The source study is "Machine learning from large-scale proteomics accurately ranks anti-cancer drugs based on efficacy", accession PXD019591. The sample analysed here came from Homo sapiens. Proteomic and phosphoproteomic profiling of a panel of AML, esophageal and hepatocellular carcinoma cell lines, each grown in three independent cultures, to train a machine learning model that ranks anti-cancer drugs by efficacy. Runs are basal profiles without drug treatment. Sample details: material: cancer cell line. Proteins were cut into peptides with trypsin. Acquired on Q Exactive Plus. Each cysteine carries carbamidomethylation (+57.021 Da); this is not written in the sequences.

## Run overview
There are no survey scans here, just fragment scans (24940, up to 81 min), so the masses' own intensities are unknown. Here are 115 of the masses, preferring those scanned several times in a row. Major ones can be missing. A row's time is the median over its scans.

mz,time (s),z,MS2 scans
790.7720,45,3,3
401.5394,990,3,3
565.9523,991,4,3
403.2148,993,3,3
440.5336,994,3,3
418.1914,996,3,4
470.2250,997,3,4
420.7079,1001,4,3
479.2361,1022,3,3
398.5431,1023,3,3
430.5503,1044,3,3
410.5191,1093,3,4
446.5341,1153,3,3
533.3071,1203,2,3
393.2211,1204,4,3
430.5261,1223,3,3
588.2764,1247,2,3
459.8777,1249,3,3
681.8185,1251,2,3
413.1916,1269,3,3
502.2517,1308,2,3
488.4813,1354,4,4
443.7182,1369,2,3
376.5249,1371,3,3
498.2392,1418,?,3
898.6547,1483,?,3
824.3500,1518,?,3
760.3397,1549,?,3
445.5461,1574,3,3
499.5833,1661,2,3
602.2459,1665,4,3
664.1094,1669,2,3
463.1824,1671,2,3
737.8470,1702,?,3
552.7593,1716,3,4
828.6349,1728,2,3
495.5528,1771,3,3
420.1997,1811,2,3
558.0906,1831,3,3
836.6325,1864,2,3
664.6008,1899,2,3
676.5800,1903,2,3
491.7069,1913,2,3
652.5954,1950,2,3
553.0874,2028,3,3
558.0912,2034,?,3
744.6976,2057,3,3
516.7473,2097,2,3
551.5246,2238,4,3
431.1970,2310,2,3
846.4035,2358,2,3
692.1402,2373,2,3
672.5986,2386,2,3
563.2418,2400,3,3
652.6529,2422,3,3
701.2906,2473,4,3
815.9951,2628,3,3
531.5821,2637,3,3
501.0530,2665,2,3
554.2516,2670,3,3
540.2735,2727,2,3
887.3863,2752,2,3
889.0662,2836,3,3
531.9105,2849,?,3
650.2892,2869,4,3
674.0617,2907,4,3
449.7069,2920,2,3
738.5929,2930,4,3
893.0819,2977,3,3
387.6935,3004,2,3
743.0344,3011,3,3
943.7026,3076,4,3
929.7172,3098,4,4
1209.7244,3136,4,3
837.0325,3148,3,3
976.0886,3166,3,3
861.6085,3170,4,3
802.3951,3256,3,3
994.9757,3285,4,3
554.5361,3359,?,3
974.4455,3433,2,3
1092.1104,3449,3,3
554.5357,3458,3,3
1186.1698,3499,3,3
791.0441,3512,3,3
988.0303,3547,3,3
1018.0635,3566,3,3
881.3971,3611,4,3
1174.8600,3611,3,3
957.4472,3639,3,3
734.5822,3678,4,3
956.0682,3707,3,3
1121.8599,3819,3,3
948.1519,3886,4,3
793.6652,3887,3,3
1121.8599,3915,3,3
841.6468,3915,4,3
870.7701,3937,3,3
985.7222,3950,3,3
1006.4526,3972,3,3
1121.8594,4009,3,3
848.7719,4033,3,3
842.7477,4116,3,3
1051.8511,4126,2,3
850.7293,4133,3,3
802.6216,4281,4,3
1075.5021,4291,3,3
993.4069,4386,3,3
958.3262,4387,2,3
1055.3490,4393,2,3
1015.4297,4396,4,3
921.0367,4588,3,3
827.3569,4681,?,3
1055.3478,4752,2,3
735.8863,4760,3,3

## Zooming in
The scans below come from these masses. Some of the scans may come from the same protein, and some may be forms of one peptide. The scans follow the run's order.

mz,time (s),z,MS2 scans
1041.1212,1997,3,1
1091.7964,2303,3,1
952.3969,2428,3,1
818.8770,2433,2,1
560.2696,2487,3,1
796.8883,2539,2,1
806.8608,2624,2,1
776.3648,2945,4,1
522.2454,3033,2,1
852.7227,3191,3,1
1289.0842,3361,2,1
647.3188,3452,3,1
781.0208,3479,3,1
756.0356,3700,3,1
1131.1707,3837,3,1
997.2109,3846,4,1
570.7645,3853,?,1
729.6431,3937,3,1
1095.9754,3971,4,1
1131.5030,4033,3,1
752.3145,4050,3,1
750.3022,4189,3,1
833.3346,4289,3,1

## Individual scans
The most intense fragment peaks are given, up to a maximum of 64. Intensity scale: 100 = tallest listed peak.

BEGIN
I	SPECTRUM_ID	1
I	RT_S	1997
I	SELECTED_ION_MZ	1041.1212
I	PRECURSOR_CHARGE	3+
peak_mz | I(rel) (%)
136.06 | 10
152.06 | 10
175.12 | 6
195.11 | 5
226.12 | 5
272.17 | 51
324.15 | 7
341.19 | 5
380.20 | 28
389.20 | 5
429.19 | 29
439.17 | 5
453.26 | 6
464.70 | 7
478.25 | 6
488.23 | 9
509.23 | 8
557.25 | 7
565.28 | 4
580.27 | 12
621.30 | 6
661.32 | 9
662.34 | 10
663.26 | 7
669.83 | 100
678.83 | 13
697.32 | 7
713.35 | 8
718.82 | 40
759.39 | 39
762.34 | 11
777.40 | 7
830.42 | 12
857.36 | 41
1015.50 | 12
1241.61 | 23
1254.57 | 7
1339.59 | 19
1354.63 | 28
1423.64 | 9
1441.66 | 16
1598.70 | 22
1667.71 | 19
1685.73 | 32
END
Labelled peaks:
y1 +R	175.12
y2 +P	272.17
y3 +S(ph)	439.17
y5 +SH	663.26
y7 +PP	857.36
y7²⁺	429.19
y8²⁺ +A	464.70
y10²⁺ +GQ	557.25
y12 +PE	1339.59
y13²⁺ +P	718.82
y14²⁺ +S	762.34
b6	697.32
b13	1354.63
b15 +ED	1598.70
b16 +S	1685.73
y3-H3PO4	341.19
y4-H3PO4	478.25
y5-H3PO4	565.28
y6-H3PO4	662.34
y7-H3PO4	759.39
y7-H3PO4²⁺	380.20
y8-H3PO4	830.42
y10-H3PO4	1015.50
y12-H3PO4	1241.61
y12-H3PO4²⁺	621.30
y13-H3PO4²⁺	669.83
y14-H3PO4²⁺	713.35
b16-H2O	1667.71
internal-PP	195.11
internal-PQ	226.12
internal-PPE	324.15
internal-PQAR	453.26
internal-PPEGQ	509.23
internal-PPEGQA	580.27
Match: EDPQARPLEGSSSEDSPPEGQAPPSHS(ph)PR
Estimated confidence: 99%
From: General transcription factor 3C polypeptide 1 (GTF3C1, Q12789)

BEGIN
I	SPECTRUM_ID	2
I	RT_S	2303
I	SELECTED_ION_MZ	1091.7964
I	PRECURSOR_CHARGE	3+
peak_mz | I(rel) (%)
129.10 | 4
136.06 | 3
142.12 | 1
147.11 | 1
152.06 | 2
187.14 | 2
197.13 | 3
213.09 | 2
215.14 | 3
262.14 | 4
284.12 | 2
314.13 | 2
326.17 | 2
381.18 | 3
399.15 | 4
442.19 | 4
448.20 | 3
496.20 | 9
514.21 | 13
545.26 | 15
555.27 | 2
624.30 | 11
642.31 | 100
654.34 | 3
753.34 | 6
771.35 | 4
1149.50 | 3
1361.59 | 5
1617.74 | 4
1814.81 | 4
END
Labelled peaks:
y1 +K	147.11
y2 +D	262.14
y4 +GE	448.20
y5 +P	545.26
y6 +P	642.31
y7 +E	771.35
y10 +TNY	1149.50
y12 +PD	1361.59
b2 +IT	215.14
b16	1617.74
y1-H2O	129.10
y6-H2O	624.30
y7-H2O	753.34
b2-H2O	197.13
b3-H2O	326.17
b6-H2O	555.27
b7-H2O	654.34
b18-H3PO4	1814.81
a2	187.14
internal-PD	213.09
internal-PGE	284.12
internal-PDT	314.13
internal-EPPG	381.18
internal-PGED	399.15
internal-PPGED	496.20
Match: ITETGAVKPTGECSGEQS(ph)PDTNYEPPGEDK
Estimated confidence: 70%
Runners-up: ITET(ph)GAVKPTGECSGEQSPDTNYEPPGEDK (10%)
The doubt is over which residue is modified.
From: Centromere protein F (CENPF, P49454), if the peptide is right

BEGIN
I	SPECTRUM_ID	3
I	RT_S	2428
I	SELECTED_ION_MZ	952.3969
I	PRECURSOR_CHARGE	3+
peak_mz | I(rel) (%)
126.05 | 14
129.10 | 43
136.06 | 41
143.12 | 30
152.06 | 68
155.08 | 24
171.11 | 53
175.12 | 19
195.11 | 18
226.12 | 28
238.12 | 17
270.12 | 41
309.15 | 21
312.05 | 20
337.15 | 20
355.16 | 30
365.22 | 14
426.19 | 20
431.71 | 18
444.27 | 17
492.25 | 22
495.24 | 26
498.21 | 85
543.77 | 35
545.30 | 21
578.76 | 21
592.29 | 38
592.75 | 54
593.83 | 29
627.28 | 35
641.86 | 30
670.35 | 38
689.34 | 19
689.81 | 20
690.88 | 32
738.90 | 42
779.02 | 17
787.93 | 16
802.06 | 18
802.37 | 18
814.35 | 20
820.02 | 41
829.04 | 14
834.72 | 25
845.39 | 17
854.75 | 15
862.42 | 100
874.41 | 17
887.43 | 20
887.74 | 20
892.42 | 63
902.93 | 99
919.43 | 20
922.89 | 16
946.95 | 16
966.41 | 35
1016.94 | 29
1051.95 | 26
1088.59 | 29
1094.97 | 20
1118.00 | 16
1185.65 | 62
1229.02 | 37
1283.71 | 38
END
Labelled peaks:
y2 +HN	270.12
y4 +PM	498.21
y8	862.42
y8²⁺	431.71
b2 +VA	171.11
y8-NH3	845.39
y18-H3PO4²⁺	922.89
y19-H3PO4²⁺	966.41
y20-H3PO4²⁺	1016.94
a2	143.12
internal-PGA	226.12
internal-AEPG	355.16
internal-PPAV	365.22
internal-PGAEA	426.19
Match: VAEPGAEATSSTGEESGS(ph)EHPPAVPMHN
Estimated confidence: 35%
Runners-up: VAEPGAEATSSTGEES(ph)GSEHPPAVPMHN (25%); VAEPGAEATSS(ph)TGEESGSEHPPAVPMHN (15%); VAEPGAEATSST(ph)GEESGSEHPPAVPMHN (5%)
The doubt is over which residue is modified.
From: Ribosomal RNA processing protein 1 homolog B (RRP1B, Q14684)

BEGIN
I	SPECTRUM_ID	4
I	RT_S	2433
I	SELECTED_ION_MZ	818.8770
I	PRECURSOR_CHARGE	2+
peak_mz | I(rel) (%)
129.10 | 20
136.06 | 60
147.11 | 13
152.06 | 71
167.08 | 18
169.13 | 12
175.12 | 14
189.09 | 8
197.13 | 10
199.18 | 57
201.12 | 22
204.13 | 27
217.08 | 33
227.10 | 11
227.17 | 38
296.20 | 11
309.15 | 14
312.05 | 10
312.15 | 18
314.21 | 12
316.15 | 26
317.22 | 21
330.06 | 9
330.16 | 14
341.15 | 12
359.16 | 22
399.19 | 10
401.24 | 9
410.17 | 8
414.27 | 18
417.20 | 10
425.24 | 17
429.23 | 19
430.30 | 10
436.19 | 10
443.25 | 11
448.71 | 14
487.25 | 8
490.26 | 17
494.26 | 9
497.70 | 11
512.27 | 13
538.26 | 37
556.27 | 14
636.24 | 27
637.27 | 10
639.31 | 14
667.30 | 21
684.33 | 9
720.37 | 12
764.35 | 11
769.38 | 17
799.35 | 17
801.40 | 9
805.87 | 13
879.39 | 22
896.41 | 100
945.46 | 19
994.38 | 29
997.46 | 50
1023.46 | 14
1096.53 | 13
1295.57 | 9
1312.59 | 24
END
Labelled peaks:
y3 +PEN	359.16
y4 +K	487.25
y8	994.38
y8²⁺	497.70
b2 +IL	227.17
b3 +S	314.21
b4 +E	443.25
y3-H2O	341.15
y5-H3PO4	556.27
y5-H2O	636.24
y6-H3PO4	684.33
y7-H3PO4	799.35
y8-H3PO4	896.41
y8-H3PO4²⁺	448.71
y9-H3PO4	997.46
y10-H3PO4	1096.53
y12-H3PO4	1312.59
b3-H2O	296.20
b4-H2O	425.24
a2	199.18
internal-LSE-H2O	312.15
internal-SEV	316.15
internal-LSE	330.16
internal-SEVT	417.20
internal-LSEV	429.23
Match: ILSEVTPDQS(ph)KPEN
Estimated confidence: 99%
From: Protein Mis18-beta (OIP5, O43482)

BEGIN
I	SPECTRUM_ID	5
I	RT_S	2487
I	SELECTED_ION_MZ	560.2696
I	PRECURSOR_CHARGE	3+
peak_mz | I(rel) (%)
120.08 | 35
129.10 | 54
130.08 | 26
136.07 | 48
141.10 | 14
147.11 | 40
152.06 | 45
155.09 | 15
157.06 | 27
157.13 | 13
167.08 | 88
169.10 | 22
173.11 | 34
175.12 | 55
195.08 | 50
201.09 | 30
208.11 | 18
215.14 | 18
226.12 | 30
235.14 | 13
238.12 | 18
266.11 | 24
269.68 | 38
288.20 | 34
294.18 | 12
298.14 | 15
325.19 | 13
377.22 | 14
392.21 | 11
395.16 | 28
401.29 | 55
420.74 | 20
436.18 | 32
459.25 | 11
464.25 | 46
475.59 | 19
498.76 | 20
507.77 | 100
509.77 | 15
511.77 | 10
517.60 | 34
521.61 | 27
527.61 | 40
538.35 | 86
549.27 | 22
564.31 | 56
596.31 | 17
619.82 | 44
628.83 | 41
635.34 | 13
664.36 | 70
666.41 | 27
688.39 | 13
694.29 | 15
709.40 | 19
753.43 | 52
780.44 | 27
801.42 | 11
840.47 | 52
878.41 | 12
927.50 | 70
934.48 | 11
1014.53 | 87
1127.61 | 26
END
Labelled peaks:
y1 +R	175.12
y2 +L	288.20
y3 +L	401.29
y4 +H	538.35
y4²⁺	269.68
y5 +Q	666.41
y6 +S	753.43
y6²⁺	377.22
y7 +S	840.47
y7²⁺	420.74
y8 +S	927.50
y8²⁺	464.25
y9 +S	1014.53
y9²⁺	507.77
y10 +L	1127.61
y10²⁺	564.31
y11²⁺ +E	628.83
y12²⁺ +A	664.36
y13³⁺ +P	475.59
y5-NH3²⁺	325.19
y9-H2O²⁺	498.76
y11-H2O²⁺	619.82
b2-H3PO4	157.06
internal-PA-CO	141.10
internal-PA	169.10
internal-PAE	298.14
Match: SS(ph)PAELSSSSQHLLR
Estimated confidence: 60%
Runners-up: S(ph)SPAELSSSSQHLLR (30%)
The doubt is over which residue is modified.
From: GRB2-associated-binding protein 2 (GAB2, Q9UQC2)

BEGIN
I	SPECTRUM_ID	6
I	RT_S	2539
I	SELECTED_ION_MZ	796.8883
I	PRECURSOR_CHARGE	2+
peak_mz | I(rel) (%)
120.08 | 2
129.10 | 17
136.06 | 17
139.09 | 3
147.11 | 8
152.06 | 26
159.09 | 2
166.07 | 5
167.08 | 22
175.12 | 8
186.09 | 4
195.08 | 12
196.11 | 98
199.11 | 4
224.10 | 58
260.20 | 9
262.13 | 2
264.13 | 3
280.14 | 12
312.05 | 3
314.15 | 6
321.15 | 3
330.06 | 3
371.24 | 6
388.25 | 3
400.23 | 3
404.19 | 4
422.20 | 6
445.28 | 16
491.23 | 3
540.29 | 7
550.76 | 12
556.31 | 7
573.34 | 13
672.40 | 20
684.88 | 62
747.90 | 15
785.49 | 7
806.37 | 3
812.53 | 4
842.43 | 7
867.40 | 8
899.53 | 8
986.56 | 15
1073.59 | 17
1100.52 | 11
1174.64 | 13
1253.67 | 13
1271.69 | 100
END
Labelled peaks:
y1 +K	147.11
y2 +I	260.20
y3 +Q	388.25
y4 +G	445.28
y5 +Q	573.34
y6 +V	672.40
y7 +I	785.49
y8 +N	899.53
y9 +S	986.56
y10 +S	1073.59
y11 +T	1174.64
y12 +P	1271.69
y13²⁺ +P	684.88
y1-H2O	129.10
y5-NH3	556.31
y12-H2O	1253.67
b3-H3PO4	224.10
b4-H3PO4	321.15
b5-H3PO4	422.20
prec-H3PO4²⁺	747.90
internal-QG	186.09
internal-PT	199.11
internal-QGQ	314.15
Match: GS(ph)PPTSSNIVQGQIK
Estimated confidence: 99%
From: WD repeat-containing protein 7 (WDR7, Q9Y4E6)

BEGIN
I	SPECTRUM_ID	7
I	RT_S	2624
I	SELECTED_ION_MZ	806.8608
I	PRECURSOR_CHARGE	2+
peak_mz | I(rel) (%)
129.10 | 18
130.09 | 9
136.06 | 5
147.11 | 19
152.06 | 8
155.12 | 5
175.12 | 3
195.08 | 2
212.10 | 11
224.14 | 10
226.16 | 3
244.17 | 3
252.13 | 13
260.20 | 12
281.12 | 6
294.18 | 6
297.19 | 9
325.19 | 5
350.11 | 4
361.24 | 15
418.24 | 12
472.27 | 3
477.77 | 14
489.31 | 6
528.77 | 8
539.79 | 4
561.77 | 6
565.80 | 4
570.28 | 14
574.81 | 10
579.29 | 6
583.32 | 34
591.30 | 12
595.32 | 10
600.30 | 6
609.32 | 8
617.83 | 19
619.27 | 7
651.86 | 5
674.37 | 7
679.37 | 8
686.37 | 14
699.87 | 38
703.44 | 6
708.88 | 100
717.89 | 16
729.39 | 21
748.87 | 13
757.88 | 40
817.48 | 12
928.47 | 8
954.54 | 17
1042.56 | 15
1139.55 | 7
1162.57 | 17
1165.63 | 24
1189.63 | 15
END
Labelled peaks:
y1 +K	147.11
y2 +L	260.20
y3 +T	361.24
y4 +Q	489.31
y6 +TL	703.44
y7 +N	817.48
y8 +H	954.54
y8²⁺	477.77
y10 +PN	1165.63
y10²⁺	583.32
y1-H2O	129.10
y1-NH3	130.09
y4-NH3	472.27
y10-NH3²⁺	574.81
y11-H3PO4²⁺	617.83
y12-H3PO4²⁺	674.37
b3-H3PO4	350.11
Match: S(ph)LS(ph)PNHNTLQTLK
Estimated confidence: 99%
From: E3 ubiquitin-protein ligase MYCBP2 (MYCBP2, O75592)

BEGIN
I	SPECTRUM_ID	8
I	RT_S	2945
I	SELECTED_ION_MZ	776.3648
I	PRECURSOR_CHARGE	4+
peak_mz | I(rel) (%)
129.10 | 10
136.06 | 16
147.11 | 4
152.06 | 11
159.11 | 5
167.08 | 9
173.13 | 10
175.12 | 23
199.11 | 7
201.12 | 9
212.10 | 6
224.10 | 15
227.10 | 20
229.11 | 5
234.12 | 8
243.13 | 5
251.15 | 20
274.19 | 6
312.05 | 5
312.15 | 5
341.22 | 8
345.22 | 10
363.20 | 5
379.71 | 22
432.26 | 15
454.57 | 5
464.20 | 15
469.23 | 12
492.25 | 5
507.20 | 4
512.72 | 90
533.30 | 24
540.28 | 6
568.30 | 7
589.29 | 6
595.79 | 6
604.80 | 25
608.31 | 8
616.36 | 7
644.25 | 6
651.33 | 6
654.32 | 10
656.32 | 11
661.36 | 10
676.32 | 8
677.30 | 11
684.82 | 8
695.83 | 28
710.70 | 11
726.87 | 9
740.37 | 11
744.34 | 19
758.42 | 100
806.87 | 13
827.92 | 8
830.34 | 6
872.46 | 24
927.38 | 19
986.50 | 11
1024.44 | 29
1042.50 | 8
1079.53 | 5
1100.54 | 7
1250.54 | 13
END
Labelled peaks:
y1 +R	175.12
y2 +V	274.19
y3 +A	345.22
y4 +S	432.26
y5 +T	533.30
y6 +Q	661.36
y7 +P	758.42
y7²⁺	379.71
y8 +N	872.46
y9 +N	986.50
y10 +N	1100.54
y12²⁺ +PN	656.32
y13-NH3²⁺	676.32
b2-H2O	167.08
b3-H2O	224.10
b11-H2O	1079.53
b11-H2O²⁺	540.28
b12-H2O²⁺	604.80
b13-H2O²⁺	654.32
internal-PE-CO	199.11
internal-PN	212.10
internal-PE	227.10
internal-EI	243.13
internal-PEIE	469.23
internal-PEIEV	568.30
Match: SPGSN(deam)SKVPEIEVT(ph)VEGPNNNNPQTSAVR
Estimated confidence: 65%
Runners-up: S(ph)PGSNSKVPEIEVTVEGPNNNNPQTSAVR picked at isotope +1 (15%)
From: General transcription factor II-I (GTF2I, P78347)

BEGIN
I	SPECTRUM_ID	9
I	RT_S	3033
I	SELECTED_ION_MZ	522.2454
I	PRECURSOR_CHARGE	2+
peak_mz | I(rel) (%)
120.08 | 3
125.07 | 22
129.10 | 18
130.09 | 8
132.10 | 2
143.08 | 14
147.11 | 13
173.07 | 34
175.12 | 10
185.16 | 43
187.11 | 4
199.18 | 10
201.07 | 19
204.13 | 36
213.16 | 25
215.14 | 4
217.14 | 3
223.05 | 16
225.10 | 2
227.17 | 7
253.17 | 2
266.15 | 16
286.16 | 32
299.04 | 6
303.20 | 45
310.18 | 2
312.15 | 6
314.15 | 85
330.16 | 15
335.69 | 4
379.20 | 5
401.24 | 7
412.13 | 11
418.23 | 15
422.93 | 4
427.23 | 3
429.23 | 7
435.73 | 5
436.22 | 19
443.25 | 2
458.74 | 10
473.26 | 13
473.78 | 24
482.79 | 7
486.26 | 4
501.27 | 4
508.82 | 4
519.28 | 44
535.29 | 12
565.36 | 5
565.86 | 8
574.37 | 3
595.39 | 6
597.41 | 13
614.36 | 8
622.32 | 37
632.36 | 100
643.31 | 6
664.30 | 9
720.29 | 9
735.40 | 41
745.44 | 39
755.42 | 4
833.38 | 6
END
Labelled peaks:
y1 +K	147.11
y2 +G	204.13
y3 +V	303.20
y4 +D	418.23
y5 +T	519.28
y6 +L	632.36
y7 +I	745.44
b2 +S(ph)M	299.04
b3 +I	412.13
y1-H2O	129.10
y1-NH3	130.09
y2-NH3	187.11
y5-H2O	501.27
b2-H3PO4	201.07
b3-H3PO4	314.15
b4-H3PO4	427.23
b6-H3PO4	643.31
prec-H3PO4²⁺	473.26
internal-IL-CO	199.18
internal-LT	215.14
internal-IL	227.17
internal-LTD-H2O	312.15
internal-LTD	330.16
internal-LTDV	429.23
internal-ILTD	443.25
Match: S(ph)MILTDVGK
Estimated confidence: 99%
From: Rho GTPase-activating protein 15 (ARHGAP15, Q53QZ3)

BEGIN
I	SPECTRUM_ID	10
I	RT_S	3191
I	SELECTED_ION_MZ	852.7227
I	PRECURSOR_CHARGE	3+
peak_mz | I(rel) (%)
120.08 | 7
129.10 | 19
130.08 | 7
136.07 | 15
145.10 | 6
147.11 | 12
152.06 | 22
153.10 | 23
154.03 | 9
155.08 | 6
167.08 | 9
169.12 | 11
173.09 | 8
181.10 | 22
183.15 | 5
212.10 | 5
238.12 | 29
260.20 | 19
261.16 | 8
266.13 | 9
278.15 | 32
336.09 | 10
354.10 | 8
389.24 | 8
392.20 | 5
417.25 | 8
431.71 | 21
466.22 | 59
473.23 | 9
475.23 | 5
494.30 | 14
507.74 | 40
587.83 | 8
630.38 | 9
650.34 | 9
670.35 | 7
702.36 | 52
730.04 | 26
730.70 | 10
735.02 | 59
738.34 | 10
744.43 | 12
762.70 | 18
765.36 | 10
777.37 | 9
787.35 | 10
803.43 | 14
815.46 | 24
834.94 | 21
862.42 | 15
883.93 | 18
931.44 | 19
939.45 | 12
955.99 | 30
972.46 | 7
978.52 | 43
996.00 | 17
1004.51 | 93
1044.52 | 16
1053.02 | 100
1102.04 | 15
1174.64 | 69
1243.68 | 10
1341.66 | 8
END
Labelled peaks:
y1 +K	147.11
y2 +L	260.20
y3 +E	389.24
y5 +LQ	630.38
y6 +N	744.43
y7 +A	815.46
y8 +Y	978.52
y10 +PV	1174.64
y10²⁺	587.83
y11 +S(ph)	1341.66
y13²⁺ +PD	777.37
y15²⁺ +GR	883.93
y19²⁺	1102.04
y19³⁺	735.02
b2 +AT	173.09
b3 +T(ph)	354.10
y1-H2O	129.10
y11-H3PO4	1243.68
y15-H3PO4²⁺	834.94
y16-NH3²⁺	939.45
y17-H3PO4²⁺	955.99
y18-H3PO4²⁺	1004.51
b2-H2O	155.08
b3-H2O	336.09
a2	145.10
internal-PPNQGR	650.34
Match: ATT(ph)PPNQGRPDS(ph)PVYANLQELK
Estimated confidence: 95%
Runners-up: AT(ph)TPPNQGRPDS(ph)PVYANLQELK (5%)
The doubt is over which residue is modified.
From: Rho GTPase-activating protein 12 (ARHGAP12, Q8IWW6)

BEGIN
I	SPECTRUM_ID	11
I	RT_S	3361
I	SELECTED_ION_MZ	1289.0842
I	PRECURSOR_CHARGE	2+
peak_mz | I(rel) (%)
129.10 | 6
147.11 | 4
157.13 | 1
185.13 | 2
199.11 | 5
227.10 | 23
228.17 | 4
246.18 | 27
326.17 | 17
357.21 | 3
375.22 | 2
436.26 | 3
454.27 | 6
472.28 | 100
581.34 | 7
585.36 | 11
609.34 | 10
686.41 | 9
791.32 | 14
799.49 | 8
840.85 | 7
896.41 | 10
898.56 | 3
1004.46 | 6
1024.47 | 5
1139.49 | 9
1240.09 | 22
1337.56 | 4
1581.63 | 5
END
Labelled peaks:
y1 +K	147.11
y2 +V	246.18
y3 +E	375.22
y5 +IP	585.36
y6 +T	686.41
y7 +L	799.49
y8 +V	898.56
b2 +AL	185.13
b5 +SSL	472.28
b6 +H	609.34
b9 +GDD	896.41
b10 +Q	1024.47
b11 +D	1139.49
y1-H2O	129.10
y2-H2O	228.17
y3-H2O	357.21
b5-H2O	454.27
b13-H3PO4	1337.56
b15-H3PO4	1581.63
b15-H3PO4²⁺	791.32
b16-H3PO4²⁺	840.85
b19-H3PO4²⁺	1004.46
a2	157.13
a6	581.34
prec-H3PO4²⁺	1240.09
internal-PE-CO	199.11
internal-PE	227.10
internal-PEV	326.17
Match: ALSSLHGDDQDS(ph)EDEVLTIPEVK
Estimated confidence: 99%
From: Cation-independent mannose-6-phosphate receptor (IGF2R, P11717)

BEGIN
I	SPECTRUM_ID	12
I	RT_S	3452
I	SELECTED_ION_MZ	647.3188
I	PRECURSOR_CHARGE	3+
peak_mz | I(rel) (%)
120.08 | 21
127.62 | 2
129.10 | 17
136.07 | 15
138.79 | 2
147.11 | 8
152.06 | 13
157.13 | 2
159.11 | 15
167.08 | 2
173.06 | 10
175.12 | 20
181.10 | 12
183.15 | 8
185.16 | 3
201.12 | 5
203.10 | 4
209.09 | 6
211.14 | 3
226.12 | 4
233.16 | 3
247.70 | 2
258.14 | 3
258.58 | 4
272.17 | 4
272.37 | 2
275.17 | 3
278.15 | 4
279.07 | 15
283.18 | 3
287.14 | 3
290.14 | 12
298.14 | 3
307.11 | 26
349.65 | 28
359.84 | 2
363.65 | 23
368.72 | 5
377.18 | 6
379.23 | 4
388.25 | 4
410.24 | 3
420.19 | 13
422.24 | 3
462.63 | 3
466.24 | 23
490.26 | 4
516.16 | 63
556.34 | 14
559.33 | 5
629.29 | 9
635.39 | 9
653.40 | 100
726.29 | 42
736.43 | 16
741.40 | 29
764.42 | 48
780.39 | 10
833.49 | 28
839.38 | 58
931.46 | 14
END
Labelled peaks:
y1 +K	147.11
y2 +Q	275.17
y3 +L	388.25
y5 +PA	556.34
y6 +P	653.40
y8 +PT(ph)	931.46
y8²⁺	466.24
b4	516.16
b4²⁺	258.58
b5²⁺ +P	307.11
b6 +L	726.29
b6²⁺	363.65
b7 +L	839.38
b7²⁺	420.19
y1-H2O	129.10
y2-NH3	258.14
y7-H3PO4	736.43
y7-H3PO4²⁺	368.72
y8-H3PO4	833.49
b7-H3PO4	741.40
internal-PL-CO	183.15
internal-PL	211.14
internal-PT(ph)	279.07
internal-PPAL	379.23
internal-PALQ	410.24
internal-PNPL	422.24
Match: HS(ph)PNPLLVAPT(ph)PPALQK
Estimated confidence: 99%
From: Histone-lysine N-methyltransferase, H3 lysine-79 specific (DOT1L, Q8TEK3)

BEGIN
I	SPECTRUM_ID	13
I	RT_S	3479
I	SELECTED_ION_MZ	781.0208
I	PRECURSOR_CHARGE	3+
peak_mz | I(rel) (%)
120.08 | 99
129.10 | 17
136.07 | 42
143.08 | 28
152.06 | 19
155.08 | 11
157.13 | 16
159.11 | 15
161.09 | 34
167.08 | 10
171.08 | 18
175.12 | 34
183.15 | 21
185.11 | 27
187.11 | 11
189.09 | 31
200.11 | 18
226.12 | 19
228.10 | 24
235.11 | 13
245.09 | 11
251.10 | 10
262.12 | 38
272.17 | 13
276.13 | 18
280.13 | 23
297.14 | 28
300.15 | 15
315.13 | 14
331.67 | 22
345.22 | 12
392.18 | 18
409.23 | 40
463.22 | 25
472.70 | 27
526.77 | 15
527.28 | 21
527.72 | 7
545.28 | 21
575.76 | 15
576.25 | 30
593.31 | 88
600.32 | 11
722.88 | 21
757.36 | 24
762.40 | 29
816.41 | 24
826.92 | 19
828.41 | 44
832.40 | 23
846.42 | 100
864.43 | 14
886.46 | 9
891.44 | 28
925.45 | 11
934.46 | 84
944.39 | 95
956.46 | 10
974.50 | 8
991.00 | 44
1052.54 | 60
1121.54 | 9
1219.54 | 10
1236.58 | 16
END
Labelled peaks:
y1 +R	175.12
y3 +PH	409.23
y5 +PS	593.31
y8 +PSS(ph)	944.39
y8²⁺	472.70
b2 +ST	189.09
y6-H3PO4²⁺	331.67
y8-H3PO4	846.42
y9-H2O²⁺	527.72
y10-H3PO4	1121.54
y11-H3PO4	1236.58
b2-H2O	171.08
b3-H2O	228.10
b4-H2O	315.13
a2	161.09
internal-ALD	300.15
internal-DYL	392.18
internal-DYLA	463.22
imm F	120.08
Match: STGSVDYLALDFQPSS(ph)PSPHR
Estimated confidence: 85%
From: GRB2-associated-binding protein 2 (GAB2, Q9UQC2)

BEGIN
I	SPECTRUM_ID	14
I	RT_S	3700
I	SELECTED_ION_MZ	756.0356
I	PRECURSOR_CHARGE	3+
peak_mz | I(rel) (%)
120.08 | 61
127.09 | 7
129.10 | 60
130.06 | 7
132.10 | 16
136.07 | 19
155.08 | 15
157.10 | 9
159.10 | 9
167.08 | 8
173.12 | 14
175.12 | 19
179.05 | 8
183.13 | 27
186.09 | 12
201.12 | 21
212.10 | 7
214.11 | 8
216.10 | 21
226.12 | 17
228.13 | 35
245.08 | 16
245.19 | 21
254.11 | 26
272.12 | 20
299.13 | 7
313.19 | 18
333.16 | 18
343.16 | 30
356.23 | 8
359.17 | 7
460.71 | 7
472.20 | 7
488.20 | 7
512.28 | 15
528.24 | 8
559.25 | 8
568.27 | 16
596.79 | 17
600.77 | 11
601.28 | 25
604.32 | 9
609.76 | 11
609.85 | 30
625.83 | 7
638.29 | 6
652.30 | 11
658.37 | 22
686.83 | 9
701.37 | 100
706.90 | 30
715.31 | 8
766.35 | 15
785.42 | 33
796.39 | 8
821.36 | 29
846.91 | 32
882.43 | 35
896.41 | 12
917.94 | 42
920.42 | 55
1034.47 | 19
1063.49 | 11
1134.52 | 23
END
Labelled peaks:
y1 +I	132.10
y2 +I	245.19
b3 +KIN	356.23
b7	821.36
b8 +V	920.42
b8²⁺	460.71
b9 +N	1034.47
b10²⁺ +T	568.27
b5-H3PO4	512.28
b10-H2O²⁺	559.25
Match: KINSS(ph)PNVNTTASGVEDLNII
Estimated confidence: 70%
Runners-up: KINS(ph)SPNVNTTASGVEDLNII (20%)
The doubt is over which residue is modified.
From: General transcription factor II-I (GTF2I, P78347)

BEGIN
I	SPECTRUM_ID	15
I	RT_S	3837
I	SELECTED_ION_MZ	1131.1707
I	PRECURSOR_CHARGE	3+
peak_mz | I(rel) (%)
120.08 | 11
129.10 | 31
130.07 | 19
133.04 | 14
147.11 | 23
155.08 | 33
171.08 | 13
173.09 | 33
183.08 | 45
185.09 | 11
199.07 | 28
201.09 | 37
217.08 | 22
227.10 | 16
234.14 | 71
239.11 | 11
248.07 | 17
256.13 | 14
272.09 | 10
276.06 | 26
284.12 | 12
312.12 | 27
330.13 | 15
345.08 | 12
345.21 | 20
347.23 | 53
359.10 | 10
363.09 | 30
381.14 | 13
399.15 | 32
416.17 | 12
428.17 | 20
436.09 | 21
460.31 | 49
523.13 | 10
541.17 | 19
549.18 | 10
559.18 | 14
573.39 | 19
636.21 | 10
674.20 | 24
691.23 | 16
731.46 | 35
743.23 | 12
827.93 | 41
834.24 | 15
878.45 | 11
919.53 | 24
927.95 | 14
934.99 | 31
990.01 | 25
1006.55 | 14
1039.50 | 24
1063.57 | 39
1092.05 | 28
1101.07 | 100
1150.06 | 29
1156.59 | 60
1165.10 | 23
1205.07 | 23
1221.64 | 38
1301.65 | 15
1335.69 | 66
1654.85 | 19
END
Labelled peaks:
y1 +K	147.11
y2 +S	234.14
y3 +I	347.23
y4 +L	460.31
y5 +L	573.39
y7 +GT	731.46
y9 +GM	919.53
y10 +S	1006.55
y11 +G	1063.57
y13 +GT	1221.64
y15 +GG	1335.69
y23²⁺	1150.06
b2 +EA	201.09
b3 +E	330.13
y1-H2O	129.10
y18-H3PO4	1654.85
y18-H3PO4²⁺	827.93
y19-H3PO4²⁺	878.45
y20-H3PO4²⁺	934.99
y21-NH3²⁺	1039.50
y23-H3PO4²⁺	1101.07
y24-H3PO4²⁺	1165.10
y24-H2O²⁺	1205.07
y26-H3PO4²⁺	1301.65
b2-H2O	183.08
b3-H2O	312.12
b4-H2O	399.15
b5-H2O	559.18
b6-H2O	674.20
b7-H2O	834.24
a2	173.09
internal-ES	217.08
internal-TH	239.11
internal-SC	248.07
internal-CD	276.06
internal-SCD-H2O	345.08
internal-SCD	363.09
internal-CDC	436.09
internal-SCDC	523.13
imm F	120.08
imm C(cam)	133.04
Match: EAESCDCLQGFQLTHS(ph)LGGGTGSGMGTLLISK
Estimated confidence: 60%
Runners-up: EAESCDCLQGFQLTHS(ph)LGGGTGSGMGTLLLSK (35%)
I/L variants: identical fragment masses.
From: Tubulin beta-4B chain (TUBB4B, P68371) (or a close relative)

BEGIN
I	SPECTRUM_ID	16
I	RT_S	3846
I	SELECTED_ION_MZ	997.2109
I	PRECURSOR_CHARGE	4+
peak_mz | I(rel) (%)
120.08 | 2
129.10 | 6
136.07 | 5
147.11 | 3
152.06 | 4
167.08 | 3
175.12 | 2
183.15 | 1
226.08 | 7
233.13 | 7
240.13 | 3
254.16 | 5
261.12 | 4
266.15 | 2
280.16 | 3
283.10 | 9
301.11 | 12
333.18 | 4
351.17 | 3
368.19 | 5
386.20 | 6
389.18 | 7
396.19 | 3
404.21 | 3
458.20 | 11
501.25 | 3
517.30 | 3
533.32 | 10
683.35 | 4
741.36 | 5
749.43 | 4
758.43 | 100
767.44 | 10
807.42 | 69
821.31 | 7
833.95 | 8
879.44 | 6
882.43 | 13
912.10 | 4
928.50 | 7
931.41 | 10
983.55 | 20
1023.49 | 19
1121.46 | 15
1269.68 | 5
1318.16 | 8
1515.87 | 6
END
Labelled peaks:
y1 +K	147.11
y3 +GE	333.18
y4 +A	404.21
y5 +L	517.30
y7 +LQ	758.43
y10 +PGA	983.55
y15²⁺	807.42
y25³⁺	912.10
b3 +ENG	301.11
y1-H2O	129.10
y4-H2O	386.20
y15-H3PO4	1515.87
y18-H3PO4²⁺	928.50
b2-H2O	226.08
b3-H2O	283.10
b4-H2O	396.19
internal-PY-CO	233.13
internal-PR	254.16
internal-PY	261.12
internal-PYQ	389.18
internal-PGSMK	501.25
Match: ENGLPYQS(ph)PSVPGSMKLS(ph)PQDPRPLS(ph)PGALQLAGEK
Estimated confidence: 45%
Runners-up: ENGLPYQS(ph)PS(ph)VPGSMKLSPQDPRPLS(ph)PGALQLAGEK (10%); ENGLPYQSPS(ph)VPGSMKLS(ph)PQDPRPLS(ph)PGALQLAGEK (10%); ENGLPYQS(ph)PSVPGS(ph)MKLSPQDPRPLS(ph)PGALQLAGEK (10%)
The doubt is over which residue is modified.
From: Histone-lysine N-methyltransferase, H3 lysine-79 specific (DOT1L, Q8TEK3), if the peptide is right

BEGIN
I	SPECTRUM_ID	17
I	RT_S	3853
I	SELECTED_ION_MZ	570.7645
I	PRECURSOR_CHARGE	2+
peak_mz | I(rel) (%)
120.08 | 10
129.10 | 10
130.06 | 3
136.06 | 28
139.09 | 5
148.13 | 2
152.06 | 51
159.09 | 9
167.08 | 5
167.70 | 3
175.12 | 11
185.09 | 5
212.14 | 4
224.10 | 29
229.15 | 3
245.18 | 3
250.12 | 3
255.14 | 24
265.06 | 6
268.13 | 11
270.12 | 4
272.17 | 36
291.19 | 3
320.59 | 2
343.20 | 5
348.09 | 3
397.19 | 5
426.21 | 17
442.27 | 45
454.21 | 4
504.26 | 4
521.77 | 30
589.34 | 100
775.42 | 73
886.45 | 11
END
Labelled peaks:
y1 +R	175.12
y2 +P	272.17
y4 +GI	442.27
y5 +F	589.34
y6 +W	775.42
b2 +S(ph)P	265.06
y2-NH3	255.14
b2-H3PO4	167.08
b3-H3PO4	268.13
b3-H2O	348.09
b4-H3PO4	454.21
prec-H3PO4²⁺	521.77
internal-WFGI	504.26
imm F	120.08
imm W	159.09
Match: S(ph)PTWFGIPR
Estimated confidence: 98%
From: General transcription factor II-I (GTF2I, P78347)

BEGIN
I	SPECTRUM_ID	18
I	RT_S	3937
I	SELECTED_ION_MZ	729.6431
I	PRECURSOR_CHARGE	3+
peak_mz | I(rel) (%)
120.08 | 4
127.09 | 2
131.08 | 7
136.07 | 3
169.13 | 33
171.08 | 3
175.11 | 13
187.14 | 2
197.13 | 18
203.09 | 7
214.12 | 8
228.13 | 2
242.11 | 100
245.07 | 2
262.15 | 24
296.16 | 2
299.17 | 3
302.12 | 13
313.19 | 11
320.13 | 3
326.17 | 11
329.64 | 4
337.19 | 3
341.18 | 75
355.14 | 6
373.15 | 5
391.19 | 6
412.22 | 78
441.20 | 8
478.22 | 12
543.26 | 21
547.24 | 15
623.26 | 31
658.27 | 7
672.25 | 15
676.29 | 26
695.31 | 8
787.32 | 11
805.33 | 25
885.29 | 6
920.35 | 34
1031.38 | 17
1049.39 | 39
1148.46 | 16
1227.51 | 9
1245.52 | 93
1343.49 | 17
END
Labelled peaks:
y2 +SR	262.15
y3 +E	391.19
y4 +S	478.22
y11	1343.49
y11²⁺	672.25
b2 +(ac)-AQ	242.11
b3 +V	341.18
b4 +A	412.22
b5 +M	543.26
y5-H3PO4	547.24
y6-H3PO4	676.29
y7-H3PO4	805.33
y7-H2O	885.29
y8-H3PO4	920.35
y9-H3PO4	1049.39
y10-H3PO4	1148.46
y11-H3PO4	1245.52
y11-H3PO4²⁺	623.26
a2	214.12
a3	313.19
internal-PV-CO	169.13
internal-PV	197.13
internal-AM	203.09
internal-QV	228.13
internal-ED	245.07
internal-QVA	299.17
internal-MST-H2O	302.12
internal-MST	320.13
internal-PVE	326.17
internal-PVED	441.20
Match: (ac)-AQVAMSTLPVEDEES(ph)SESR
Estimated confidence: 95%
From: General transcription factor II-I (GTF2I, P78347)

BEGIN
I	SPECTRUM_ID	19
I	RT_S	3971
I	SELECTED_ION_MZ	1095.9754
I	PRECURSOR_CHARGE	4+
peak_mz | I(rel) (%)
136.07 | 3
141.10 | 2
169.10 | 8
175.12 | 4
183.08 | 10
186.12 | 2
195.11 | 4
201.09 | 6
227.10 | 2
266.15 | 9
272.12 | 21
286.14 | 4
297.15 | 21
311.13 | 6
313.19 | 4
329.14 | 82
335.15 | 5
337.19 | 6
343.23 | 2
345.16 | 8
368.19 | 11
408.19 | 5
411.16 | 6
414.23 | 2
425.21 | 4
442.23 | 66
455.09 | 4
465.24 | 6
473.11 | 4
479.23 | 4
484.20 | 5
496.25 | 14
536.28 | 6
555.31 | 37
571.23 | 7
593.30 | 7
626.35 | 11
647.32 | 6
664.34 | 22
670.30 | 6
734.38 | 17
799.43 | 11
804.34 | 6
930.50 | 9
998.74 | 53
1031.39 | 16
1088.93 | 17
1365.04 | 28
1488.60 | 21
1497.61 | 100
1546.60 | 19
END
Labelled peaks:
y1 +R	175.12
y2 +C	335.15
y25³⁺	1031.39
b2 +(ac)-SA	201.09
b3 +A	272.12
b4 +G	329.14
b5 +L	442.23
b6 +L	555.31
b7 +A	626.35
y5-H3PO4²⁺	345.16
y6-H3PO4	804.34
y18-H3PO4²⁺	1088.93
y22-H3PO4²⁺	1365.04
y25-H3PO4²⁺	1497.61
b2-H2O	183.08
b4-H2O	311.13
a5	414.23
internal-AP-CO	141.10
internal-AP	169.10
internal-PP	195.11
internal-PE	227.10
internal-PAP	266.15
internal-PAQ	297.15
internal-AAGL	313.19
internal-APAP	337.19
internal-APAQ	368.19
internal-PAQAG	425.21
internal-PAPAQ	465.24
internal-PAQAGA	496.25
internal-PAPAQA	536.28
Match: (ac)-SAAGLLAPAPAQAGAPPAPEYYPEEDEELESAEDDERS(ph)CR
Estimated confidence: 85%
From: Sin3 histone deacetylase corepressor complex component SDS3 (SUDS3, Q9H7L9)

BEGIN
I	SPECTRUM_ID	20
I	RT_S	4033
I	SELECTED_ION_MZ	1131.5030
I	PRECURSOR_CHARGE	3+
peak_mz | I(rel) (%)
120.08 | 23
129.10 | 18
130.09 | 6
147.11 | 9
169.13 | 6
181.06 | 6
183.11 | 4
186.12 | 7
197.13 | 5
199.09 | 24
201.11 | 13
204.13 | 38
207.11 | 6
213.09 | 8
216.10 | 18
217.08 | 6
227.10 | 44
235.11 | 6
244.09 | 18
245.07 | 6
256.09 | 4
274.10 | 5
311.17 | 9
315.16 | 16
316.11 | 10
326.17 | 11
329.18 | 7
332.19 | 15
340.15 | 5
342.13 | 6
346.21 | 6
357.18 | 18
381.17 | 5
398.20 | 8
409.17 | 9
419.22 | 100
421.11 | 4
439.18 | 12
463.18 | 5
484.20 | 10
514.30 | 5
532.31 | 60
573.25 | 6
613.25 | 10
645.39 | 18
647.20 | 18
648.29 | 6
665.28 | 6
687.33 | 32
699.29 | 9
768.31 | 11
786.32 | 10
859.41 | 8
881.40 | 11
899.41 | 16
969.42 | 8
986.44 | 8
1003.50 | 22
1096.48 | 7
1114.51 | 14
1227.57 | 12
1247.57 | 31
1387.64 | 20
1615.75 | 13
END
Labelled peaks:
y1 +K	147.11
y2 +G	204.13
y3 +Q	332.19
y4 +S	419.22
y5 +L	532.31
y6 +I	645.39
y9 +DDQ	1003.50
y11 +DE	1247.57
b2 +QD	244.09
b3 +L	357.18
b5 +SE	573.25
y1-H2O	129.10
y1-NH3	130.09
y2-H2O	186.12
y3-NH3	315.16
y4-H2O²⁺	201.11
y5-H2O	514.30
y13-H3PO4	1387.64
y15-H3PO4	1615.75
b3-NH3	340.15
b6-NH3	613.25
b7-H2O	699.29
b8-H2O	786.32
b9-H2O	899.41
b10-H2O	986.44
b11-H2O	1114.51
a2	216.10
a3	329.18
internal-SF-CO	207.11
internal-SE	217.08
internal-SF	235.11
internal-SEG-H2O	256.09
internal-SEG	274.10
internal-AED	316.11
internal-FAED	463.18
imm F	120.08
Match: QDLSEGSSISQLSFAEDIS(ph)ADEDDQILSQGK
Estimated confidence: 80%
Runners-up: QDLSEGS(ph)SISQLSFAEDISADEDDQILSQGK (5%)
The doubt is over which residue is modified.
From: Ribosomal RNA processing protein 1 homolog B (RRP1B, Q14684)

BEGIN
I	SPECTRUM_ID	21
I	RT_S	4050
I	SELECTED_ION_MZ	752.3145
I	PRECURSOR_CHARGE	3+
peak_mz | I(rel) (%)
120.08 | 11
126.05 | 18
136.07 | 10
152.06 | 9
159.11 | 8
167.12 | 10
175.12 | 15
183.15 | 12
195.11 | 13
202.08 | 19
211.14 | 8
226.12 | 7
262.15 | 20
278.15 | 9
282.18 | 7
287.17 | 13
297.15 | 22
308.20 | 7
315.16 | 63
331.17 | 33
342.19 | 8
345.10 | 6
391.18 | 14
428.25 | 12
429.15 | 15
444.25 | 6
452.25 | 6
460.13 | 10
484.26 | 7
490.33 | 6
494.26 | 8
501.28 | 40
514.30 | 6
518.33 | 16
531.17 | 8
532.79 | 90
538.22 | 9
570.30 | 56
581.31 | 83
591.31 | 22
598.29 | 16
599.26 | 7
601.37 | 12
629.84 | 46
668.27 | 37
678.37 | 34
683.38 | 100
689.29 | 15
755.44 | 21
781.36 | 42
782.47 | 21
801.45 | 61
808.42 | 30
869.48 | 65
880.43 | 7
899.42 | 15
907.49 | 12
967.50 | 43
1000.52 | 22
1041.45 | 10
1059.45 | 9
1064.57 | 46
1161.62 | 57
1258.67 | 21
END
Labelled peaks:
y1 +R	175.12
y2 +S	262.15
y3 +S(ph)	429.15
y5 +GI	599.26
b2 +NS	202.08
b3 +L	315.16
b4 +L	428.25
b11	1059.45
y3-H3PO4	331.17
y4-H3PO4	444.25
y5-H3PO4	501.28
y6-H3PO4	668.27
y7-H3PO4	781.36
y7-H3PO4²⁺	391.18
y8-H3PO4	880.43
b3-H2O	297.15
b11-H2O	1041.45
a3	287.17
internal-GGDD	345.10
Match: NSLLAGGDDDTMSVIS(ph)GIS(ph)SR
Estimated confidence: 90%
Runners-up: NSLLAGGDDDTMSVIS(ph)GISS(ph)R (5%)
The doubt is over which residue is modified.
From: Cohesin subunit SA-2 (STAG2, Q8N3U4)

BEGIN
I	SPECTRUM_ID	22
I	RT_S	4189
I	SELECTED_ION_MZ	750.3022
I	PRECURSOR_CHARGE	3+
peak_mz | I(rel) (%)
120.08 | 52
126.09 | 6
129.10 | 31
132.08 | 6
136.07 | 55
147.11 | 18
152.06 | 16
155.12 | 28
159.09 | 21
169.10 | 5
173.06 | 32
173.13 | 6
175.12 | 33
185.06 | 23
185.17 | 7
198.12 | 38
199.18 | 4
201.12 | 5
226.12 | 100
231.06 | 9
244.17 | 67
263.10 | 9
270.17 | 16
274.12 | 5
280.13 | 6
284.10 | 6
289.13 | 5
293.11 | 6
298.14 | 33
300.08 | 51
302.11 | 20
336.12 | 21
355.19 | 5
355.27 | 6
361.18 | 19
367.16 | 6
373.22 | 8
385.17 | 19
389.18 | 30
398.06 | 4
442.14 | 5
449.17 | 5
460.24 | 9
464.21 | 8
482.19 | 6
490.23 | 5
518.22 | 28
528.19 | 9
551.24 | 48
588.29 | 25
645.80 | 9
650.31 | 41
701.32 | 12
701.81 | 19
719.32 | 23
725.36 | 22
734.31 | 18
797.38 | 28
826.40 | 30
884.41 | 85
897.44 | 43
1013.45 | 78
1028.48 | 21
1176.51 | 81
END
Labelled peaks:
y1 +K	147.11
y2 +P	244.17
y4 +SE	460.24
y6 +HQ	725.36
y7 +T	826.40
y8 +A	897.44
y9 +M	1028.48
y11²⁺ +DF	645.80
y12²⁺ +F	719.32
b2 +DD	231.06
b3 +S(ph)	398.06
y1-H2O	129.10
y3-H2O	355.19
b3-H3PO4	300.08
b5-H3PO4	528.19
internal-HQSE	482.19
imm F	120.08
imm W	159.09
Match: DDS(ph)LDWFDFMATHQSEPK
Estimated confidence: 99%
From: DNA helicase MCM9 (MCM9, Q9NXL9)

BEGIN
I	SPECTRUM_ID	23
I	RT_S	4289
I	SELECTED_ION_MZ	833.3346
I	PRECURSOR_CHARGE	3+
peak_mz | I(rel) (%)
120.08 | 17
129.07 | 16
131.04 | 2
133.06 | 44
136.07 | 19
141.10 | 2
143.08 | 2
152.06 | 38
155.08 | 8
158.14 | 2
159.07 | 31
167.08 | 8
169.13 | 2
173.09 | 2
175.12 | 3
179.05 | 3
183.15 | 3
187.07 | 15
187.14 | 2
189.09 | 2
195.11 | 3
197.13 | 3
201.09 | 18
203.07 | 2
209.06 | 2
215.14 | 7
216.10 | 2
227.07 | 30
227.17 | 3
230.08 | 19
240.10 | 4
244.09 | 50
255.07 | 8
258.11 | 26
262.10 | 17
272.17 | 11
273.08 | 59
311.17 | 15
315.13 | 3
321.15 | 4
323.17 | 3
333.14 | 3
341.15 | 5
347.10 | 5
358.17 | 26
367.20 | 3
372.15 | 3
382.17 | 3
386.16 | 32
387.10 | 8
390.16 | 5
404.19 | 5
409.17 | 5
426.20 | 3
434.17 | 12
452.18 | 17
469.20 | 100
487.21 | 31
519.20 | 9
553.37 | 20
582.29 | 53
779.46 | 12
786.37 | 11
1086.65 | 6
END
Labelled peaks:
y1 +N	133.06
y2 +E	262.10
y3 +A	333.14
y4 +G	390.16
y5 +E	519.20
b2 +(carb)-DN	273.08
b3 +L	386.16
b4 +T	487.21
b6 +LW	786.37
y2-H2O	244.09
y3-H2O	315.13
y4-H2O	372.15
b2-H2O	255.07
b4-H2O	469.20
b5-H2O	582.29
a1	131.04
a3	358.17
internal-AG	129.07
internal-AA	143.08
internal-AE-CO	173.09
internal-GE	187.07
internal-LT-CO	187.14
internal-TS	189.09
internal-LT-H2O	197.13
internal-AE	201.09
internal-SD	203.07
internal-LT	215.14
internal-SAG	216.10
internal-AGE-H2O	240.10
internal-AGE	258.11
internal-CDA	347.10
Match: (carb)-DNLTLWTSDSAGEECDAAEGAEN
Estimated confidence: 40%
From: 14-3-3 protein theta (YWHAQ, P27348), if the peptide is right

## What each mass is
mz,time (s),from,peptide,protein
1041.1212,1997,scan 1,EDPQARPLEGSSSEDSPPEGQAPPSHS(ph)PR,GTF3C1
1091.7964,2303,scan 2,ITETGAVKPTGECSGEQS(ph)PDTNYEPPGEDK (uncertain),"CENPF, if the peptide is right"
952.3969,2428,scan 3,VAEPGAEATSSTGEESGS(ph)EHPPAVPMHN (site uncertain),RRP1B
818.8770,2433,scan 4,ILSEVTPDQS(ph)KPEN,OIP5
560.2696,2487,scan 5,SS(ph)PAELSSSSQHLLR (site uncertain),GAB2
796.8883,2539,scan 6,GS(ph)PPTSSNIVQGQIK,WDR7
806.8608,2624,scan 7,S(ph)LS(ph)PNHNTLQTLK,MYCBP2
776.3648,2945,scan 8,SPGSN(deam)SKVPEIEVT(ph)VEGPNNNNPQTSAVR (modification uncertain),GTF2I
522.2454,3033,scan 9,S(ph)MILTDVGK,ARHGAP15
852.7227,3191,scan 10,ATT(ph)PPNQGRPDS(ph)PVYANLQELK (site uncertain),ARHGAP12
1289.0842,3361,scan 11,ALSSLHGDDQDS(ph)EDEVLTIPEVK,IGF2R
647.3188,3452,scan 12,HS(ph)PNPLLVAPT(ph)PPALQK,DOT1L
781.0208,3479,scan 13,STGSVDYLALDFQPSS(ph)PSPHR,GAB2
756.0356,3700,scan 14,KINSS(ph)PNVNTTASGVEDLNII (site uncertain),GTF2I
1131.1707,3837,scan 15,EAESCDCLQGFQLTHS(ph)LGGGTGSGMGTLLISK (I or L uncertain),TUBB4B (or a close relative)
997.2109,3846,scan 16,ENGLPYQS(ph)PSVPGSMKLS(ph)PQDPRPLS(ph)PGALQLAGEK (only a guess),"DOT1L, if the peptide is right"
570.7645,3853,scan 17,S(ph)PTWFGIPR,GTF2I
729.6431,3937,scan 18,(ac)-AQVAMSTLPVEDEES(ph)SESR,GTF2I
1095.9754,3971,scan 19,(ac)-SAAGLLAPAPAQAGAPPAPEYYPEEDEELESAEDDERS(ph)CR,SUDS3
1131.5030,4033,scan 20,QDLSEGSSISQLSFAEDIS(ph)ADEDDQILSQGK (site uncertain),RRP1B
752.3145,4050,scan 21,NSLLAGGDDDTMSVIS(ph)GIS(ph)SR (site uncertain),STAG2
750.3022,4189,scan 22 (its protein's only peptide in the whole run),DDS(ph)LDWFDFMATHQSEPK,MCM9 (rests on one peptide)
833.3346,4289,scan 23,(carb)-DNLTLWTSDSAGEECDAAEGAEN (only a guess),"YWHAQ, if the peptide is right"

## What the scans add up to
- Scans 3 and 20: 2 peptides of Ribosomal RNA processing protein 1 homolog B (RRP1B, Q14684). These scans cover residues 332-362 and 443-470 of its 758 residues.
- Scans 5 and 13: 2 peptides of GRB2-associated-binding protein 2 (GAB2, Q9UQC2). These scans cover residues 140-154 and 608-628 of its 676 residues.
- Scans 8, 14, 17 and 18: 4 peptides of General transcription factor II-I (GTF2I, P78347). These scans cover residues 2-20, 620-628, 674-702 and 827-847 of its 998 residues.